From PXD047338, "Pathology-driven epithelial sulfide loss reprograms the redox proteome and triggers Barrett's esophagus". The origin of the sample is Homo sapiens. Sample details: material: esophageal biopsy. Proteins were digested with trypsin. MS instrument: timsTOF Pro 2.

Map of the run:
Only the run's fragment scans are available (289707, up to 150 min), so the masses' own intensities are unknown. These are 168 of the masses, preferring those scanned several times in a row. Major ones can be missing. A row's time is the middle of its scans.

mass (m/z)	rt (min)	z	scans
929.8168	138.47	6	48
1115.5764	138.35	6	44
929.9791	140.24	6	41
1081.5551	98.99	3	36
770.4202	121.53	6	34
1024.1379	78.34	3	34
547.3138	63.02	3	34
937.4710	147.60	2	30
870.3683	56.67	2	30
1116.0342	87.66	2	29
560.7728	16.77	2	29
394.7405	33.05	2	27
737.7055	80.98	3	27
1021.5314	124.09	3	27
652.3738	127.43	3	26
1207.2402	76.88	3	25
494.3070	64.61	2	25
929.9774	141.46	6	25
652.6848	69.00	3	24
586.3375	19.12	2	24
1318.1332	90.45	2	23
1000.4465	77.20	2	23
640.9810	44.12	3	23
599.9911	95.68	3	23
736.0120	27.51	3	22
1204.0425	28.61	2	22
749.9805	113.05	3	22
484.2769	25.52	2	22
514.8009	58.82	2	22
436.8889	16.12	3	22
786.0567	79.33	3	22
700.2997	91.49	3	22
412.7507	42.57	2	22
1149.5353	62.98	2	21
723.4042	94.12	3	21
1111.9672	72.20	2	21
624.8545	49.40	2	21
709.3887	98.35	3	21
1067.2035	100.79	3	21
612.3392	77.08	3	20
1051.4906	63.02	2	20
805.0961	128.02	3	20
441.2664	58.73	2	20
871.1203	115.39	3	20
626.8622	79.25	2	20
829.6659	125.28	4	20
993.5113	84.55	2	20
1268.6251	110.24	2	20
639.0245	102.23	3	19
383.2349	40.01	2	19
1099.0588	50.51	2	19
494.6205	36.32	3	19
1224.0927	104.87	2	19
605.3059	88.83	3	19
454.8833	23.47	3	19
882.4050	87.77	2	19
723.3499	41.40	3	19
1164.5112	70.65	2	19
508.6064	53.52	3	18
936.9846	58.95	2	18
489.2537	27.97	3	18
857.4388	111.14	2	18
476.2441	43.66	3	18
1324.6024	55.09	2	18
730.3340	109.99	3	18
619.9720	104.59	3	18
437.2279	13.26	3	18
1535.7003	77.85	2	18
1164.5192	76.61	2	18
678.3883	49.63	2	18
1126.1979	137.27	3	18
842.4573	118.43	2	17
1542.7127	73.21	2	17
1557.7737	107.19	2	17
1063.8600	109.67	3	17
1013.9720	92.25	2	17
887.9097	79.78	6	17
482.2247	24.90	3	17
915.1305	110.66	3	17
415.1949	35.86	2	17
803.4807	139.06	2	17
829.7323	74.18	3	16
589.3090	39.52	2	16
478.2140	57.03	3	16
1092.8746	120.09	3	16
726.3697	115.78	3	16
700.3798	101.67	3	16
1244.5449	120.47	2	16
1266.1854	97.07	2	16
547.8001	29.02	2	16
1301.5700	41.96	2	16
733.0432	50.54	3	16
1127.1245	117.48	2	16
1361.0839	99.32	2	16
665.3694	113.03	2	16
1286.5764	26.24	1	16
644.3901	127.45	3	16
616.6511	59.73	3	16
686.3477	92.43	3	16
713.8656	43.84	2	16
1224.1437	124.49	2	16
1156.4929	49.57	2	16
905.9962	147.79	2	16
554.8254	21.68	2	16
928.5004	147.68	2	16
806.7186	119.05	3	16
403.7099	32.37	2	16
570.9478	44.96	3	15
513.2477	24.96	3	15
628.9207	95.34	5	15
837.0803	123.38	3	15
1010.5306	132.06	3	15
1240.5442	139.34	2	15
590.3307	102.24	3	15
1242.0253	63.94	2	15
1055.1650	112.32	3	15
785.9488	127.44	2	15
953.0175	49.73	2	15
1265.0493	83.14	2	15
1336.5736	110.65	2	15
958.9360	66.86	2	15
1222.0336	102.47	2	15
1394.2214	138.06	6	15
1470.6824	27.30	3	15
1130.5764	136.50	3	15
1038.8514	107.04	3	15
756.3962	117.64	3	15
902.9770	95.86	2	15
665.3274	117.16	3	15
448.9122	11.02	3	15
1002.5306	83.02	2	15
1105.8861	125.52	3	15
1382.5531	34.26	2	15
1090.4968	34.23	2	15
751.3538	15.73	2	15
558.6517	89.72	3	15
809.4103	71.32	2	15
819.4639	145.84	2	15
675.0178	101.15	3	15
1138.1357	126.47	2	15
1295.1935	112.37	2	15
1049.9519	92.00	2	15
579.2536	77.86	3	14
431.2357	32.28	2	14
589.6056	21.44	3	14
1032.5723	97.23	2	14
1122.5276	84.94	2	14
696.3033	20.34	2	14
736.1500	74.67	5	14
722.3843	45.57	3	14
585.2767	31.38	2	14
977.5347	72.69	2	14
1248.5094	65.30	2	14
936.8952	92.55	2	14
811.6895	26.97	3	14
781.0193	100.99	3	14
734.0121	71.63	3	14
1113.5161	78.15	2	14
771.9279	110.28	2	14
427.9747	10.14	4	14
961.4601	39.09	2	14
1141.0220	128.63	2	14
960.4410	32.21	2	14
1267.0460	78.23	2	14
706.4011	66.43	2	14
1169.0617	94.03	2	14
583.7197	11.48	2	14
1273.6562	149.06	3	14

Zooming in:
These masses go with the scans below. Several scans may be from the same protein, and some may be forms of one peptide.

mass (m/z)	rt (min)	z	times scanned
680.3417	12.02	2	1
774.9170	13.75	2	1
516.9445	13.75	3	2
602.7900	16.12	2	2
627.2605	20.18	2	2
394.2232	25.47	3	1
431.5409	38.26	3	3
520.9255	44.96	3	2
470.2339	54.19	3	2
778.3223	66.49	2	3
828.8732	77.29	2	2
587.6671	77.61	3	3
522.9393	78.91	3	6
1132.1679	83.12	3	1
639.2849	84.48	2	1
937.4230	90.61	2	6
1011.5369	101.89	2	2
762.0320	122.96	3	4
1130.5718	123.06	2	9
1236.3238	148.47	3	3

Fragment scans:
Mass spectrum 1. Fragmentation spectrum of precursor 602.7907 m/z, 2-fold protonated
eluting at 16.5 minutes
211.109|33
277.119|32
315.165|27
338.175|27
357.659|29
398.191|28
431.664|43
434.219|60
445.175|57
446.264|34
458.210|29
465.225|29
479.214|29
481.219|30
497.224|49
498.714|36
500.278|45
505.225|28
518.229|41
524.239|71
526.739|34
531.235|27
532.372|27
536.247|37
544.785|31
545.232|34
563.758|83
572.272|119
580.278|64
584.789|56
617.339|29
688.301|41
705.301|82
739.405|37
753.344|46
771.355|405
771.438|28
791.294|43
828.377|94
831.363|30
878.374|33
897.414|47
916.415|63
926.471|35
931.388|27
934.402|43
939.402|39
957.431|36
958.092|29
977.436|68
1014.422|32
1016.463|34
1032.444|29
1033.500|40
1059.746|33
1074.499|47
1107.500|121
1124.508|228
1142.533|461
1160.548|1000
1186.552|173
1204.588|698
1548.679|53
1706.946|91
Marked peaks:
y4	434.219
y7 +E[+23.9581]YK	878.374
y8 +V	977.436
b6	771.355
b7 +G	828.377
b8 +E	957.431
b8 2+	479.214
b2-NH3	211.109
b6-H2O	753.344
b8-H2O	939.402
ID: VQVEYKGETK plus an aluminium ion in place of three protons (+23.958 Da), site not determined - probable

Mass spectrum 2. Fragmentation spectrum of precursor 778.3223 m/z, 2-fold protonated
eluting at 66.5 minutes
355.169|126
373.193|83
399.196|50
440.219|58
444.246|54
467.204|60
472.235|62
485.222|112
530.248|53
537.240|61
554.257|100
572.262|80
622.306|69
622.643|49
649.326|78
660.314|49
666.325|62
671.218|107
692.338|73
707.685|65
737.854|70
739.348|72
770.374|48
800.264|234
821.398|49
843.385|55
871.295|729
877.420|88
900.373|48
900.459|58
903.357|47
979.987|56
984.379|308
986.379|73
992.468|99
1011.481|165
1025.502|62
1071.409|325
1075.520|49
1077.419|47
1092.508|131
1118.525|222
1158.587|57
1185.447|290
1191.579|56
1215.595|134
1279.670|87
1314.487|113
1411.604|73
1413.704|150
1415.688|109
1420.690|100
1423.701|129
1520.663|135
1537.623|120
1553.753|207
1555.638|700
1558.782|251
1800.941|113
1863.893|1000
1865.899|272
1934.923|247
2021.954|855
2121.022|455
Marked peaks: none made
ID: unassigned

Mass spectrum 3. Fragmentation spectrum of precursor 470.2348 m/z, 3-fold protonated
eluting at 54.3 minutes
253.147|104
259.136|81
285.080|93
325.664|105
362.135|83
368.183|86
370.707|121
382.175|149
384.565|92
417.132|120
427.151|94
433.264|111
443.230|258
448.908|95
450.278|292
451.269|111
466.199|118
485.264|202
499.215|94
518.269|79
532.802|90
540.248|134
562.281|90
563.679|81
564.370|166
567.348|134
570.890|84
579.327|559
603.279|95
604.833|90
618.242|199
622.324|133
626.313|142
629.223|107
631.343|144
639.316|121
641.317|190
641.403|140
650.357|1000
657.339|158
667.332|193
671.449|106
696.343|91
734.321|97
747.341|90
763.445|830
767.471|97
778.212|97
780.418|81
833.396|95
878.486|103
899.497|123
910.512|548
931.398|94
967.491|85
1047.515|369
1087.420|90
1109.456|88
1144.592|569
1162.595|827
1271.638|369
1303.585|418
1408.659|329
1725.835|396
Marked peaks:
y3 +FKR	450.278
y4 +E	579.327
y5 +A	650.357
y6 +I	763.445
y7 +F	910.512
y9 +N[+0.9840]H	1162.595
y10 2+ +V	631.343
b3 +M[+15.9949]VN[+0.9840]	362.135
y3-NH3	433.264
y9-H2O	1144.592
y10-H2O 2+	622.324
precursor-CH4SO 3+	448.908
ID: M[+15.9949]VN[+0.9840]HFIAEFKR - secure

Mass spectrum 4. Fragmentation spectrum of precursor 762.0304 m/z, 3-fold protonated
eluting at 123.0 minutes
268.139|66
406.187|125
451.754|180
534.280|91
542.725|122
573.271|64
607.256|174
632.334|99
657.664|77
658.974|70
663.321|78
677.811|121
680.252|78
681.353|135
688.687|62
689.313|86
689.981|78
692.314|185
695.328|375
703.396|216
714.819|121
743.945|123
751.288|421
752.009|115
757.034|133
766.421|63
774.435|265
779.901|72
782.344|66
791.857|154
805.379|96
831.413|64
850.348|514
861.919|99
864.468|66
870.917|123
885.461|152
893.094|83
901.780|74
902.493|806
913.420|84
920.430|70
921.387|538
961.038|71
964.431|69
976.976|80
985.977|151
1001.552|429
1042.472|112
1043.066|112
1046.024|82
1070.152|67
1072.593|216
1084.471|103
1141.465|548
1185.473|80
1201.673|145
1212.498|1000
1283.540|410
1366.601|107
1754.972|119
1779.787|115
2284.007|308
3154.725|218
Marked peaks:
y4	406.187
y7 +AIL	703.396
y8 +A	774.435
y9 +Q	902.493
y9 2+	451.754
y10 +V	1001.552
y11 +A	1072.593
y21 3+	695.328
b6	680.252
b7 +A	751.288
b8 +V	850.348
b9 +A	921.387
b10 +Y	1084.471
b11 +G	1141.465
b12 +A	1212.498
b13 +A	1283.540
y9-NH3	885.461
y18-NH3 2+	870.917
y20-NH3 2+	976.976
ID: SINPDEAVAYGAAVQAAILSGDK plus an aluminium ion in place of three protons (+23.958 Da), site not determined - probable

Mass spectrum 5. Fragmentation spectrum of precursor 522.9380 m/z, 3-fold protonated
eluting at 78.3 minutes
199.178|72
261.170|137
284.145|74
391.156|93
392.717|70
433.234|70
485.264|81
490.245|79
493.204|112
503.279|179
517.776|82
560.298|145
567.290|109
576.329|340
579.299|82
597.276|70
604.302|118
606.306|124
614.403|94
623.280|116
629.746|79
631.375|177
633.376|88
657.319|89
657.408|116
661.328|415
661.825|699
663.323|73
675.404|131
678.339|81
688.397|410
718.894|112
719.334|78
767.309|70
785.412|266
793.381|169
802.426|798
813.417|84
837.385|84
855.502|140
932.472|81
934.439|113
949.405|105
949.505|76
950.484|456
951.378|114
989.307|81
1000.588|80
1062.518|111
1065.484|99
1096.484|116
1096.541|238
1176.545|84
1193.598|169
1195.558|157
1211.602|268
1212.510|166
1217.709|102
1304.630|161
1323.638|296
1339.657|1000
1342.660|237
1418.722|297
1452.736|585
Marked peaks:
y4	503.279
y5 +K	631.375
y6 +G	688.397
y7 +N	802.426
y8 +F	949.505
y10 +DF	1211.602
y10 2+	606.306
b10	1193.598
y4-H2O	485.264
y7-NH3	785.412
y7-H2O 2+	392.717
y8-NH3	932.472
y11-H2O 2+	661.825
b10-NH3	1176.545
a2	199.178
ID: LLQ[+0.9840]DFFNGKELNK - uncertain; or LLQDFFNGKELNK as its M+1 isotope - uncertain

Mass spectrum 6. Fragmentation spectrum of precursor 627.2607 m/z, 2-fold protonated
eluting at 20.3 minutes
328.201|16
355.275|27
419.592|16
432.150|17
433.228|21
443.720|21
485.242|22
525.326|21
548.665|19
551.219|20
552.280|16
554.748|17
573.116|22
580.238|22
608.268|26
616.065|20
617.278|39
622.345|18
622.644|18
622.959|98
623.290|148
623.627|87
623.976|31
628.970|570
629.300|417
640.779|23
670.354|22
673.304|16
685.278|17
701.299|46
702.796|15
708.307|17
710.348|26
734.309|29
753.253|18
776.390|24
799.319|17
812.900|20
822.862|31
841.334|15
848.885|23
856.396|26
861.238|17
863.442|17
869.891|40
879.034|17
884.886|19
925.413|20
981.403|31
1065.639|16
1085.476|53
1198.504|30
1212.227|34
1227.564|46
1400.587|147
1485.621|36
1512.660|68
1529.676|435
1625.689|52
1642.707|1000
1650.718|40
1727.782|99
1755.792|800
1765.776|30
Marked peaks: none made
ID: none found

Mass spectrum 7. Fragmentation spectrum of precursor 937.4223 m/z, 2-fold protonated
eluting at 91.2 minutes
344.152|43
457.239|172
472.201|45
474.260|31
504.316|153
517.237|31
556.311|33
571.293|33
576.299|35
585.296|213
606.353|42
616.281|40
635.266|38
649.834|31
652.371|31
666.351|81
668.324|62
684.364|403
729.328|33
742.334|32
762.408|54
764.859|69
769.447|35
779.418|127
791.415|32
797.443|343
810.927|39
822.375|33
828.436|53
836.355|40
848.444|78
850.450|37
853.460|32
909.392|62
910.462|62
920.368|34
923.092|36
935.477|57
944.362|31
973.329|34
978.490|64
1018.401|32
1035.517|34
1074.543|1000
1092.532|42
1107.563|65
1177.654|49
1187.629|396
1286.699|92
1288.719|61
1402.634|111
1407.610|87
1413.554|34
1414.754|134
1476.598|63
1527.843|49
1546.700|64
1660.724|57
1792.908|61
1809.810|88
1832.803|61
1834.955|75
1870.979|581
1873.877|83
Marked peaks:
y7	909.392
y11	1402.634
b3 +EDV	344.152
b4 +Q	472.201
b5 +L	585.296
b7 +HK	850.450
ID: EDVQLHKDVEEEM[+15.9949]EK - probable

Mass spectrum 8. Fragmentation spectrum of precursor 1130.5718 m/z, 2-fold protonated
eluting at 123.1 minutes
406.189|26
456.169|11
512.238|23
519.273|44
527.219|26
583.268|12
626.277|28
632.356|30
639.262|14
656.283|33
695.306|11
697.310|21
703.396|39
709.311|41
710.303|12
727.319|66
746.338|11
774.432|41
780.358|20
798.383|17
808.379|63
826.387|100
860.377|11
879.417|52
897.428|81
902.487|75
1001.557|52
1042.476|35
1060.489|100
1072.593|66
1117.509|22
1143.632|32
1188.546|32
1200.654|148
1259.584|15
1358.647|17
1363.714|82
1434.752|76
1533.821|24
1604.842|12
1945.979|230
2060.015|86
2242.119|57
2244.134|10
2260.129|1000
Compared with scan 4, the neutral mass is about 23.94 Da lighter. Recurring here: scan 4's y4, y7, y8, y9, y10 and y11. Shifted by that mass: scan 4's b9 to 897.428, b11 to 1117.509, b12 to 1188.546, b13 to 1259.584.
Marked peaks:
y4	406.189
y5 +L	519.273
y6 +I	632.356
y7 +A	703.396
y8 +A	774.432
y9 +Q	902.487
y10 +V	1001.557
y11 +A	1072.593
y12 +A	1143.632
y13 +G	1200.654
y14 +Y	1363.714
y15 +A	1434.752
y16 +V	1533.821
y17 +A	1604.842
y20 +PDE	1945.979
y21 +N	2060.015
b6	656.283
b7 +A	727.319
b8 +V	826.387
b9 +A	897.428
b10 +Y	1060.489
b11 +G	1117.509
b12 +A	1188.546
b13 +A	1259.584
b14 +V	1358.647
b6-NH3	639.262
b7-H2O	709.311
b7-NH3	710.303
b8-H2O	808.379
b9-H2O	879.417
b10-H2O	1042.476
precursor	2260.129
NPDE internal	456.169
PDEAVA internal	583.268
ID: SINPDEAVAYGAAVQAAILSGDK - secure

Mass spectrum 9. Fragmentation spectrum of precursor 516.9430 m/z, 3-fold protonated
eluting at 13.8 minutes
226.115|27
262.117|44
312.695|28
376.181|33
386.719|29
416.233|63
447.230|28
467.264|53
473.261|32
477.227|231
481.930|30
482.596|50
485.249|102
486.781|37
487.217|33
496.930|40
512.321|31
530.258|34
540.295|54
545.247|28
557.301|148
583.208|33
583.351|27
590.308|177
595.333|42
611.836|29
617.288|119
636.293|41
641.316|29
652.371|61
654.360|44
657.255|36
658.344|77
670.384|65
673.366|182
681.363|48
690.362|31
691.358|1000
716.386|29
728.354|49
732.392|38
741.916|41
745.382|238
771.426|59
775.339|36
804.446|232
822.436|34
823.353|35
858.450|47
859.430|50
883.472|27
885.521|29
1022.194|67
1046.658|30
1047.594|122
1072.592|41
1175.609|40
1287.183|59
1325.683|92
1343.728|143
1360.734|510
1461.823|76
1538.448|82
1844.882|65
Marked peaks:
y3 +NDK	376.181
y4 +T	477.227
y5 +I	590.308
y6 +T	691.358
y7 +I	804.446
y10 +ENK	1175.609
y11 2+ +K	652.371
y12 +G	1360.734
b6	617.288
b7 +K	745.382
b8 +I	858.450
b10 +TI	1072.592
y12-NH3	1343.728
b7-NH3	728.354
ID: STGKENKITITNDK - secure

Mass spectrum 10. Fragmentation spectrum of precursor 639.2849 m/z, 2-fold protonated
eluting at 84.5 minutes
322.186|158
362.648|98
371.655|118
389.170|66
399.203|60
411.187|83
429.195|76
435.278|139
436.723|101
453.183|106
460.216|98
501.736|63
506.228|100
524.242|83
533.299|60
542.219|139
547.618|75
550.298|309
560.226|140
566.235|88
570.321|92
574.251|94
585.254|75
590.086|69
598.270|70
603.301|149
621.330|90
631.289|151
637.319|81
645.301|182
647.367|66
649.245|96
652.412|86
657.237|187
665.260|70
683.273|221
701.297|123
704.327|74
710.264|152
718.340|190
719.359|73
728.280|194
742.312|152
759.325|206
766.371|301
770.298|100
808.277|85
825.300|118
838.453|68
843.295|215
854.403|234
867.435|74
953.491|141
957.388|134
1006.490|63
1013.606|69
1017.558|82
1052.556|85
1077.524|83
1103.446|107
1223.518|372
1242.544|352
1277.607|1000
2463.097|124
Marked peaks:
y2 +FR	322.186
y3 +L	435.278
y4 +D	550.298
y5 +A	621.330
b5	657.237
b6 +A	728.280
b7 +D	843.295
b9 +LF	1103.446
y6-NH3	718.340
b6-H2O	710.264
b7-H2O	825.300
ID: FEELNADLFR with an aluminium ion in place of three protons (+23.958 Da); the site is not settled - probable

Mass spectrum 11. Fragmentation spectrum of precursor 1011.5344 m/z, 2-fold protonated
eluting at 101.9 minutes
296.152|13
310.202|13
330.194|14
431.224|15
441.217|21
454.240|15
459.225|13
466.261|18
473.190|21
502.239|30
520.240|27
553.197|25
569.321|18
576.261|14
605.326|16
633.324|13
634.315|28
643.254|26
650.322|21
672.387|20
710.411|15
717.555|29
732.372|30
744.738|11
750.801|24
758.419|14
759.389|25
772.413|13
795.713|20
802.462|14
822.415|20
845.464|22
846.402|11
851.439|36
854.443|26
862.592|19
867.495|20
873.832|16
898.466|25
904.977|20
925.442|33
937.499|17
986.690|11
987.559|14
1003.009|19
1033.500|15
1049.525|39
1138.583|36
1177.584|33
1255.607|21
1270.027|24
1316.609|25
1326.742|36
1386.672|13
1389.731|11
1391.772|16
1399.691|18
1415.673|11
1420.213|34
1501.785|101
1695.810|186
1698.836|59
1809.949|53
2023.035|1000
Marked peaks:
y5	650.322
y7 +AT	822.415
y9 +NI	1049.525
y10 +Q	1177.584
y12 +VL	1389.731
b4	520.240
b5 +I	633.324
b6 +V	732.372
b7 +L	845.464
a5	605.326
precursor-NH3 2+	1003.009
ID: EVQYIVLQNIATM[+15.9949]SIQR - probable

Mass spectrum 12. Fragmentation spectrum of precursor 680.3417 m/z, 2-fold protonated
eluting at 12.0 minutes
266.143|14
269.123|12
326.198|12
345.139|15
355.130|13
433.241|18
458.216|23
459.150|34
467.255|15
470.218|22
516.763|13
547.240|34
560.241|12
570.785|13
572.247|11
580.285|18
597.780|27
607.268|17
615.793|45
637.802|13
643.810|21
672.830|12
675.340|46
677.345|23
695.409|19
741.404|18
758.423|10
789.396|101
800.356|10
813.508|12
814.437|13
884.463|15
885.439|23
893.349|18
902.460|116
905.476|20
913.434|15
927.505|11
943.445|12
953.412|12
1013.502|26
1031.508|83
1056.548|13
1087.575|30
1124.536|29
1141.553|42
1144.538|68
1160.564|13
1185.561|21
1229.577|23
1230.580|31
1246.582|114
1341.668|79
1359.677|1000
Marked peaks:
y4	547.240
y5 +K	675.340
y6 +N	789.396
y7 +I	902.460
y8 +E	1031.508
y9 2+ +Q	580.285
y10 +S	1246.582
b4	458.216
b8	927.505
b9 +E	1056.548
b10 +E	1185.561
y7-H2O	884.463
y7-NH3	885.439
y8-H2O	1013.502
y9-H2O	1141.553
y10-NH3	1229.577
precursor	1359.677
SQE internal	345.139
y10-NH3 M+1	1230.580
ID: LSQEINKNEER - secure

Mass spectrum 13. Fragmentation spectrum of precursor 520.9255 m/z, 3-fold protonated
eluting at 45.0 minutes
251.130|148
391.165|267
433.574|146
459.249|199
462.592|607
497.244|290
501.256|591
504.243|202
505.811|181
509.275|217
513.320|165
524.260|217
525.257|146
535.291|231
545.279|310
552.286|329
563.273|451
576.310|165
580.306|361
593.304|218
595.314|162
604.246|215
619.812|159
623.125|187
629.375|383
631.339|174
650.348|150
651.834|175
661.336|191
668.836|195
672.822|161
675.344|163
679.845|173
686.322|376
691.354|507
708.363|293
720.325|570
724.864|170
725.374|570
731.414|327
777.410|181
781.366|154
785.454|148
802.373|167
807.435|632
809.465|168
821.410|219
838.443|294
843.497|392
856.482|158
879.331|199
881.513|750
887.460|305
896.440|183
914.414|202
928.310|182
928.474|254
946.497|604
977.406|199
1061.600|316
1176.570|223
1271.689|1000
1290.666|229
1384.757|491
Marked peaks:
y7	821.410
b4	497.244
y9-NH3 2+	524.260
ID: SFYVRSTDPTM[+15.9949]IK - uncertain

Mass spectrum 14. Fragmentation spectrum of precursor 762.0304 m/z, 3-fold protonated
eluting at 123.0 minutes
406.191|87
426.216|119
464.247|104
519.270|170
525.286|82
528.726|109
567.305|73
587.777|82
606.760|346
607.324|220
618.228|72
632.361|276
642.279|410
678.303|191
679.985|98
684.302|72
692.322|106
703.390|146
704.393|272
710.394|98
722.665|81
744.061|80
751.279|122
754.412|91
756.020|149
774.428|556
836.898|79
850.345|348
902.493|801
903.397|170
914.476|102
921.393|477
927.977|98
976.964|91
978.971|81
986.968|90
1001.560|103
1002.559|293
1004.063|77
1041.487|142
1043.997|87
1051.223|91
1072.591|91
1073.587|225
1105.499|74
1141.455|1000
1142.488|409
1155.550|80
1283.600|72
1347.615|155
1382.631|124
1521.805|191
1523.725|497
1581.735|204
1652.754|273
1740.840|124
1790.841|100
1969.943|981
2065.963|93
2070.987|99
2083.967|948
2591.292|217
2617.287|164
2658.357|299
The same precursor as scan 4 and at about the same time. A modification may sit on another residue here, which would move the fragments between the two sites. The peaks in common include that scan's b9, b11, y4, y7, y8, y9, y10 and y11.
Marked peaks:
y4	406.191
y5 +L	519.270
y6 +I	632.361
y7 +A	703.390
y8 +A	774.428
y9 +Q	902.493
y10 +V	1001.560
y11 +A	1072.591
y20	1969.943
y21 +N	2083.967
b7	751.279
b8 +V	850.345
b9 +A	921.393
b11 +YG	1141.455
b14 +AAV	1382.631
b16 +QA	1581.735
b17 +A	1652.754
y20-NH3 2+	976.964
y21-H2O	2065.963
precursor-H2O 3+	756.020
ID: SINPDEAVAYGAAVQAAILSGDK with an aluminium ion in place of three protons (+23.958 Da); the site is not settled - probable

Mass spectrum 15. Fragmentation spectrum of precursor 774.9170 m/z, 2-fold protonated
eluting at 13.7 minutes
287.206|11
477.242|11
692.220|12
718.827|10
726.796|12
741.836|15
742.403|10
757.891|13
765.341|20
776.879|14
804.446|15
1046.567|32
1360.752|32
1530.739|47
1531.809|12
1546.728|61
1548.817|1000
Marked peaks:
y7	804.446
y9 +NK	1046.567
y12 +GKE	1360.752
precursor	1548.817
ID: STGKENKITITNDK - uncertain

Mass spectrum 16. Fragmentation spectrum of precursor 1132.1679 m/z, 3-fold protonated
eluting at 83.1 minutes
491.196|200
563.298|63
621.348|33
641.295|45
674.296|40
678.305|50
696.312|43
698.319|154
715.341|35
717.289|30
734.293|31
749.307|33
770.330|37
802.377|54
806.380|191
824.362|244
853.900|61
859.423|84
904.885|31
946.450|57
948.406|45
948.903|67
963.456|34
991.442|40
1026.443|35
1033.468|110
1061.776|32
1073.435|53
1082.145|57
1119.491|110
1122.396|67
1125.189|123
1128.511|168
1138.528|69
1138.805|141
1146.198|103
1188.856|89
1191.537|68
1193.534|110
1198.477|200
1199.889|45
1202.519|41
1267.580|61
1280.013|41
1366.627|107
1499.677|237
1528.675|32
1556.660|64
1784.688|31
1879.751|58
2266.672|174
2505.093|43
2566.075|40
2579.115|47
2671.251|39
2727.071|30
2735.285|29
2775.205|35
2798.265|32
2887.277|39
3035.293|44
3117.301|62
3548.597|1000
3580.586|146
Marked peaks:
y4	491.196
y7 +PTI	802.377
y9 +SG	946.450
y10 +S	1033.468
y16	1499.677
y31	2775.205
b8	824.362
b12	1198.477
b16	1556.660
b33-NH3	2887.277
ID: LYQSAGGM[+15.9949]PGGM[+31.9898]PGGFPGGGAPPSGGASSGPTIEEVD - outside chance

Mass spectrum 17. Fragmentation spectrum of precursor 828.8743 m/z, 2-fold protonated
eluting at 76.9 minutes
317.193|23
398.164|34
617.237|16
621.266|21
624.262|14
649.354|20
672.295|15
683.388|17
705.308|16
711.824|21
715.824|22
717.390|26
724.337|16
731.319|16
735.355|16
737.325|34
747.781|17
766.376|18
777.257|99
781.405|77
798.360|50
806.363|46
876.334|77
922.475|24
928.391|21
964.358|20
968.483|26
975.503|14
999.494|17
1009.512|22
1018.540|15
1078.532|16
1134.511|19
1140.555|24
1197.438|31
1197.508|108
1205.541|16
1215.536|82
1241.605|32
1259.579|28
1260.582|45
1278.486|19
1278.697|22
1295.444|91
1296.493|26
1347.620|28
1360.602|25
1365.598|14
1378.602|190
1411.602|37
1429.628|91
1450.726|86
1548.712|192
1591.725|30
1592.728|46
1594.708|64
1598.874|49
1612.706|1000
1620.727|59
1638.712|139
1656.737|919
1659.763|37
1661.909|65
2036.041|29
Marked peaks:
y7	781.405
y11	1259.579
y12 2+ +Y	711.824
b3 +SFY	398.164
b5 +PE	624.262
b6 +E[+23.9581]	777.257
b7 +V	876.334
b10 +SSM[+15.9949]	1197.438
b11 +V	1296.493
b11-H2O	1278.486
precursor	1656.737
ID: SFYPEEVSSM[+15.9949]VLTK, carrying an aluminium ion in place of three protons (+23.958 Da) at an undetermined site - uncertain

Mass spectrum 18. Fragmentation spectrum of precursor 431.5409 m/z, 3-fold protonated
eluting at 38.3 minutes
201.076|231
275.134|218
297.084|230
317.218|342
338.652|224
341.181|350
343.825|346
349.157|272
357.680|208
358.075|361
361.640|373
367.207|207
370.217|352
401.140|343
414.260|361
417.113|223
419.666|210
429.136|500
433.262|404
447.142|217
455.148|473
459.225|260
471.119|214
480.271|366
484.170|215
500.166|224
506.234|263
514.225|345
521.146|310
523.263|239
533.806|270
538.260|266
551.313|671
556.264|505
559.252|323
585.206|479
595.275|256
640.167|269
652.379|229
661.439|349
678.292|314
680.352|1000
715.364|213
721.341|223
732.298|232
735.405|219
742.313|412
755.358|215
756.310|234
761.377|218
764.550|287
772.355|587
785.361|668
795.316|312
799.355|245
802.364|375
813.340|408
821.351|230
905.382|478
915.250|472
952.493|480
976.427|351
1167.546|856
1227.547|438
Marked peaks:
y3 +LGK	317.218
y5 +AY	551.313
y6 +E	680.352
b3 +M[+15.9949]KE[+23.9581]	429.136
b6 +IAE	742.313
b7 +A	813.340
b7-H2O	795.316
a3	401.140
ID: M[+15.9949]KEIAEAYLGK with an aluminium ion in place of three protons (+23.958 Da); the site is not settled - probable

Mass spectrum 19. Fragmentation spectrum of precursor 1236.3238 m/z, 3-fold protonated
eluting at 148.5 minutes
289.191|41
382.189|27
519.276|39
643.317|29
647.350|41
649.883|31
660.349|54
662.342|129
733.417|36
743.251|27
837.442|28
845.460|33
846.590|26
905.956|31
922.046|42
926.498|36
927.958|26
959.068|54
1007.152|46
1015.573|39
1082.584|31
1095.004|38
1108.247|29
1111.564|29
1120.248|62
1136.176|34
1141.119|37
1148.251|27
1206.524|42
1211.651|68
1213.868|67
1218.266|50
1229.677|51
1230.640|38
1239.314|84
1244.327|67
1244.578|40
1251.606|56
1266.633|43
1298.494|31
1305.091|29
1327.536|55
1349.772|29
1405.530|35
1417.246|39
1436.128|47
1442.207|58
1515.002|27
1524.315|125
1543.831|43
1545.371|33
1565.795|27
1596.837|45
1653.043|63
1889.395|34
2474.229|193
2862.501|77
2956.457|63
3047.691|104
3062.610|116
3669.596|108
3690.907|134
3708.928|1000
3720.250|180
Marked peaks:
y5	519.276
y8 +LNV	845.460
y10 +GI	1015.573
b9	926.498
b13	1349.772
b20 2+	1082.584
b27	2862.501
b8-H2O	837.442
precursor-NH3 3+	1230.640
ID: FELTGIPPAPR[+14.0157]GVPQIEVTFDIDANGILNVSAVDK - outside chance

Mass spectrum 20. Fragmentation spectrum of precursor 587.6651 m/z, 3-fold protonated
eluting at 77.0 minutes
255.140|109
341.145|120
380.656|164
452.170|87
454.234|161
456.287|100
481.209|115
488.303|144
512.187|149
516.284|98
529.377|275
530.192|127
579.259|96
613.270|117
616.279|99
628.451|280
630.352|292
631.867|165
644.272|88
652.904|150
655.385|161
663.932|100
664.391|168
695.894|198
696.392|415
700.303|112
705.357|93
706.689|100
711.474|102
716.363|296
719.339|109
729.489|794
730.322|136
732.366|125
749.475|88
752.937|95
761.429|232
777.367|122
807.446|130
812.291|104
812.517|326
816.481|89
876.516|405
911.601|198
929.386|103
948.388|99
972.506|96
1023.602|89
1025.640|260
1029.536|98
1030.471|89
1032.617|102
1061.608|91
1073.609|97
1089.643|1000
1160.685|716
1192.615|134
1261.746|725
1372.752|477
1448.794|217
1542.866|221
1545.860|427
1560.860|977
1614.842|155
Marked peaks:
y4	529.377
y5 +V	628.451
y6 +T	729.489
y8 2+ +VM[+15.9949]	488.303
y9 +G	1032.617
y10 +G	1089.643
y11 +A	1160.685
y12 +T	1261.746
y13 2+ +E	695.894
y15 +GI	1560.860
y6-H2O	711.474
y8-CH4SO	911.601
y10-CH4SO	1025.640
y13-H2O	1372.752
y15-H2O	1542.866
ID: SLGIETAGGVM[+15.9949]TVLIKR - secure

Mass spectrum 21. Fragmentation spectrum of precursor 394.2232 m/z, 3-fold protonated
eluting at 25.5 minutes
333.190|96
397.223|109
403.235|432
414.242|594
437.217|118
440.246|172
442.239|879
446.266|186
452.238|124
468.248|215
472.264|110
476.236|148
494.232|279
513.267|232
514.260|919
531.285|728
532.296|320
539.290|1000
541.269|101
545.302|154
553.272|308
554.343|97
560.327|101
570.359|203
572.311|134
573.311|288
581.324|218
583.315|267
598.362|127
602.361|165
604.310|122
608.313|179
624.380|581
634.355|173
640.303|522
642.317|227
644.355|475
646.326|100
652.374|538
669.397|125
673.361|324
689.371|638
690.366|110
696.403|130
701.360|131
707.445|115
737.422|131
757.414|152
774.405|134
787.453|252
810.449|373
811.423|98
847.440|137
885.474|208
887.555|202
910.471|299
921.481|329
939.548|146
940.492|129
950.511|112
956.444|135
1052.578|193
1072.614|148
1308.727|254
Marked peaks:
y4	446.266
y5 +H	583.315
y6 +I	696.403
y7 +N	810.449
y9 +IE	1052.578
b5	598.362
y8-H2O	921.481
b4-NH3	468.248
b5-NH3	581.324
a5	570.359
ID: KIENIHIGEK - probable

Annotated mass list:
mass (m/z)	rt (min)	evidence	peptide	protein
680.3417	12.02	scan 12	LSQEINKNEER	LCP2
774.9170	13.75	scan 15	STGKENKITITNDK (uncertain)	HSPA8 (or a close relative), if the peptide is right
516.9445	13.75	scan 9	STGKENKITITNDK	HSPA8 (or a close relative)
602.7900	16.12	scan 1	VQVEYKGETK with an aluminium ion in place of three protons (+23.958 Da); the site is not settled	HSPA8 (or a close relative)
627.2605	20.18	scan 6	not assigned	-
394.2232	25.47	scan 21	KIENIHIGEK	AP3B1
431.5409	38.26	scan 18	M[+15.9949]KEIAEAYLGK, carrying an aluminium ion in place of three protons (+23.958 Da) at an undetermined site	HSPA8
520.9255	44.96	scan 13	SFYVRSTDPTM[+15.9949]IK (uncertain)	AP3B1, if the peptide is right
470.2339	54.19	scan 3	M[+15.9949]VN[+0.9840]HFIAEFKR	HSPA8
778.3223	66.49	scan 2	not assigned	-
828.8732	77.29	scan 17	SFYPEEVSSM[+15.9949]VLTK with an aluminium ion in place of three protons (+23.958 Da) (unlocalised) (only a guess)	HSPA8, if the peptide is right
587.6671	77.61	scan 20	SLGIETAGGVM[+15.9949]TVLIKR	HSPA8
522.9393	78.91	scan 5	LLQ[+0.9840]DFFNGKELNK (uncertain)	HSPA8 (or a close relative)
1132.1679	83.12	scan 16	LYQSAGGM[+15.9949]PGGM[+31.9898]PGGFPGGGAPPSGGASSGPTIEEVD (only a guess)	HSPA8, if the peptide is right
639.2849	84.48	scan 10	FEELNADLFR + an aluminium ion in place of three protons (+23.958 Da) (site open)	HSPA8 (or a close relative)
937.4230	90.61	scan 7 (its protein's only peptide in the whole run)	EDVQLHKDVEEEM[+15.9949]EK	CCDC144A (rests on one peptide)
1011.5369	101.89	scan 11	EVQYIVLQNIATM[+15.9949]SIQR	AP3B1
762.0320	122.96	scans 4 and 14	SINPDEAVAYGAAVQAAILSGDK with an aluminium ion in place of three protons (+23.958 Da); the site is not settled	HSPA8
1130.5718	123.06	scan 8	SINPDEAVAYGAAVQAAILSGDK	HSPA8
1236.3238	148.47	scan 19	FELTGIPPAPR[+14.0157]GVPQIEVTFDIDANGILNVSAVDK (only a guess)	HSPA8, if the peptide is right

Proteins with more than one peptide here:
- Scans 1, 3, 4, 5, 8, 9, 10, 14, 18 and 20: 8 peptides of Heat shock cognate 71 kDa protein (HSPA8, P11142). These scans cover residues 103-112, 127-137, 237-247, 302-311, 349-384, 400-416 and 494-507 of its 646 residues. 4 of the peptides could also come from a close relative. Scans 15, 16, 17 and 19 may belong here too.
- Scans 11 and 21: 2 peptides of AP-3 complex subunit beta-1 (AP3B1, O00203). These scans cover residues 348-364 and 913-922 of its 1094 residues. Scan 13 may belong here too.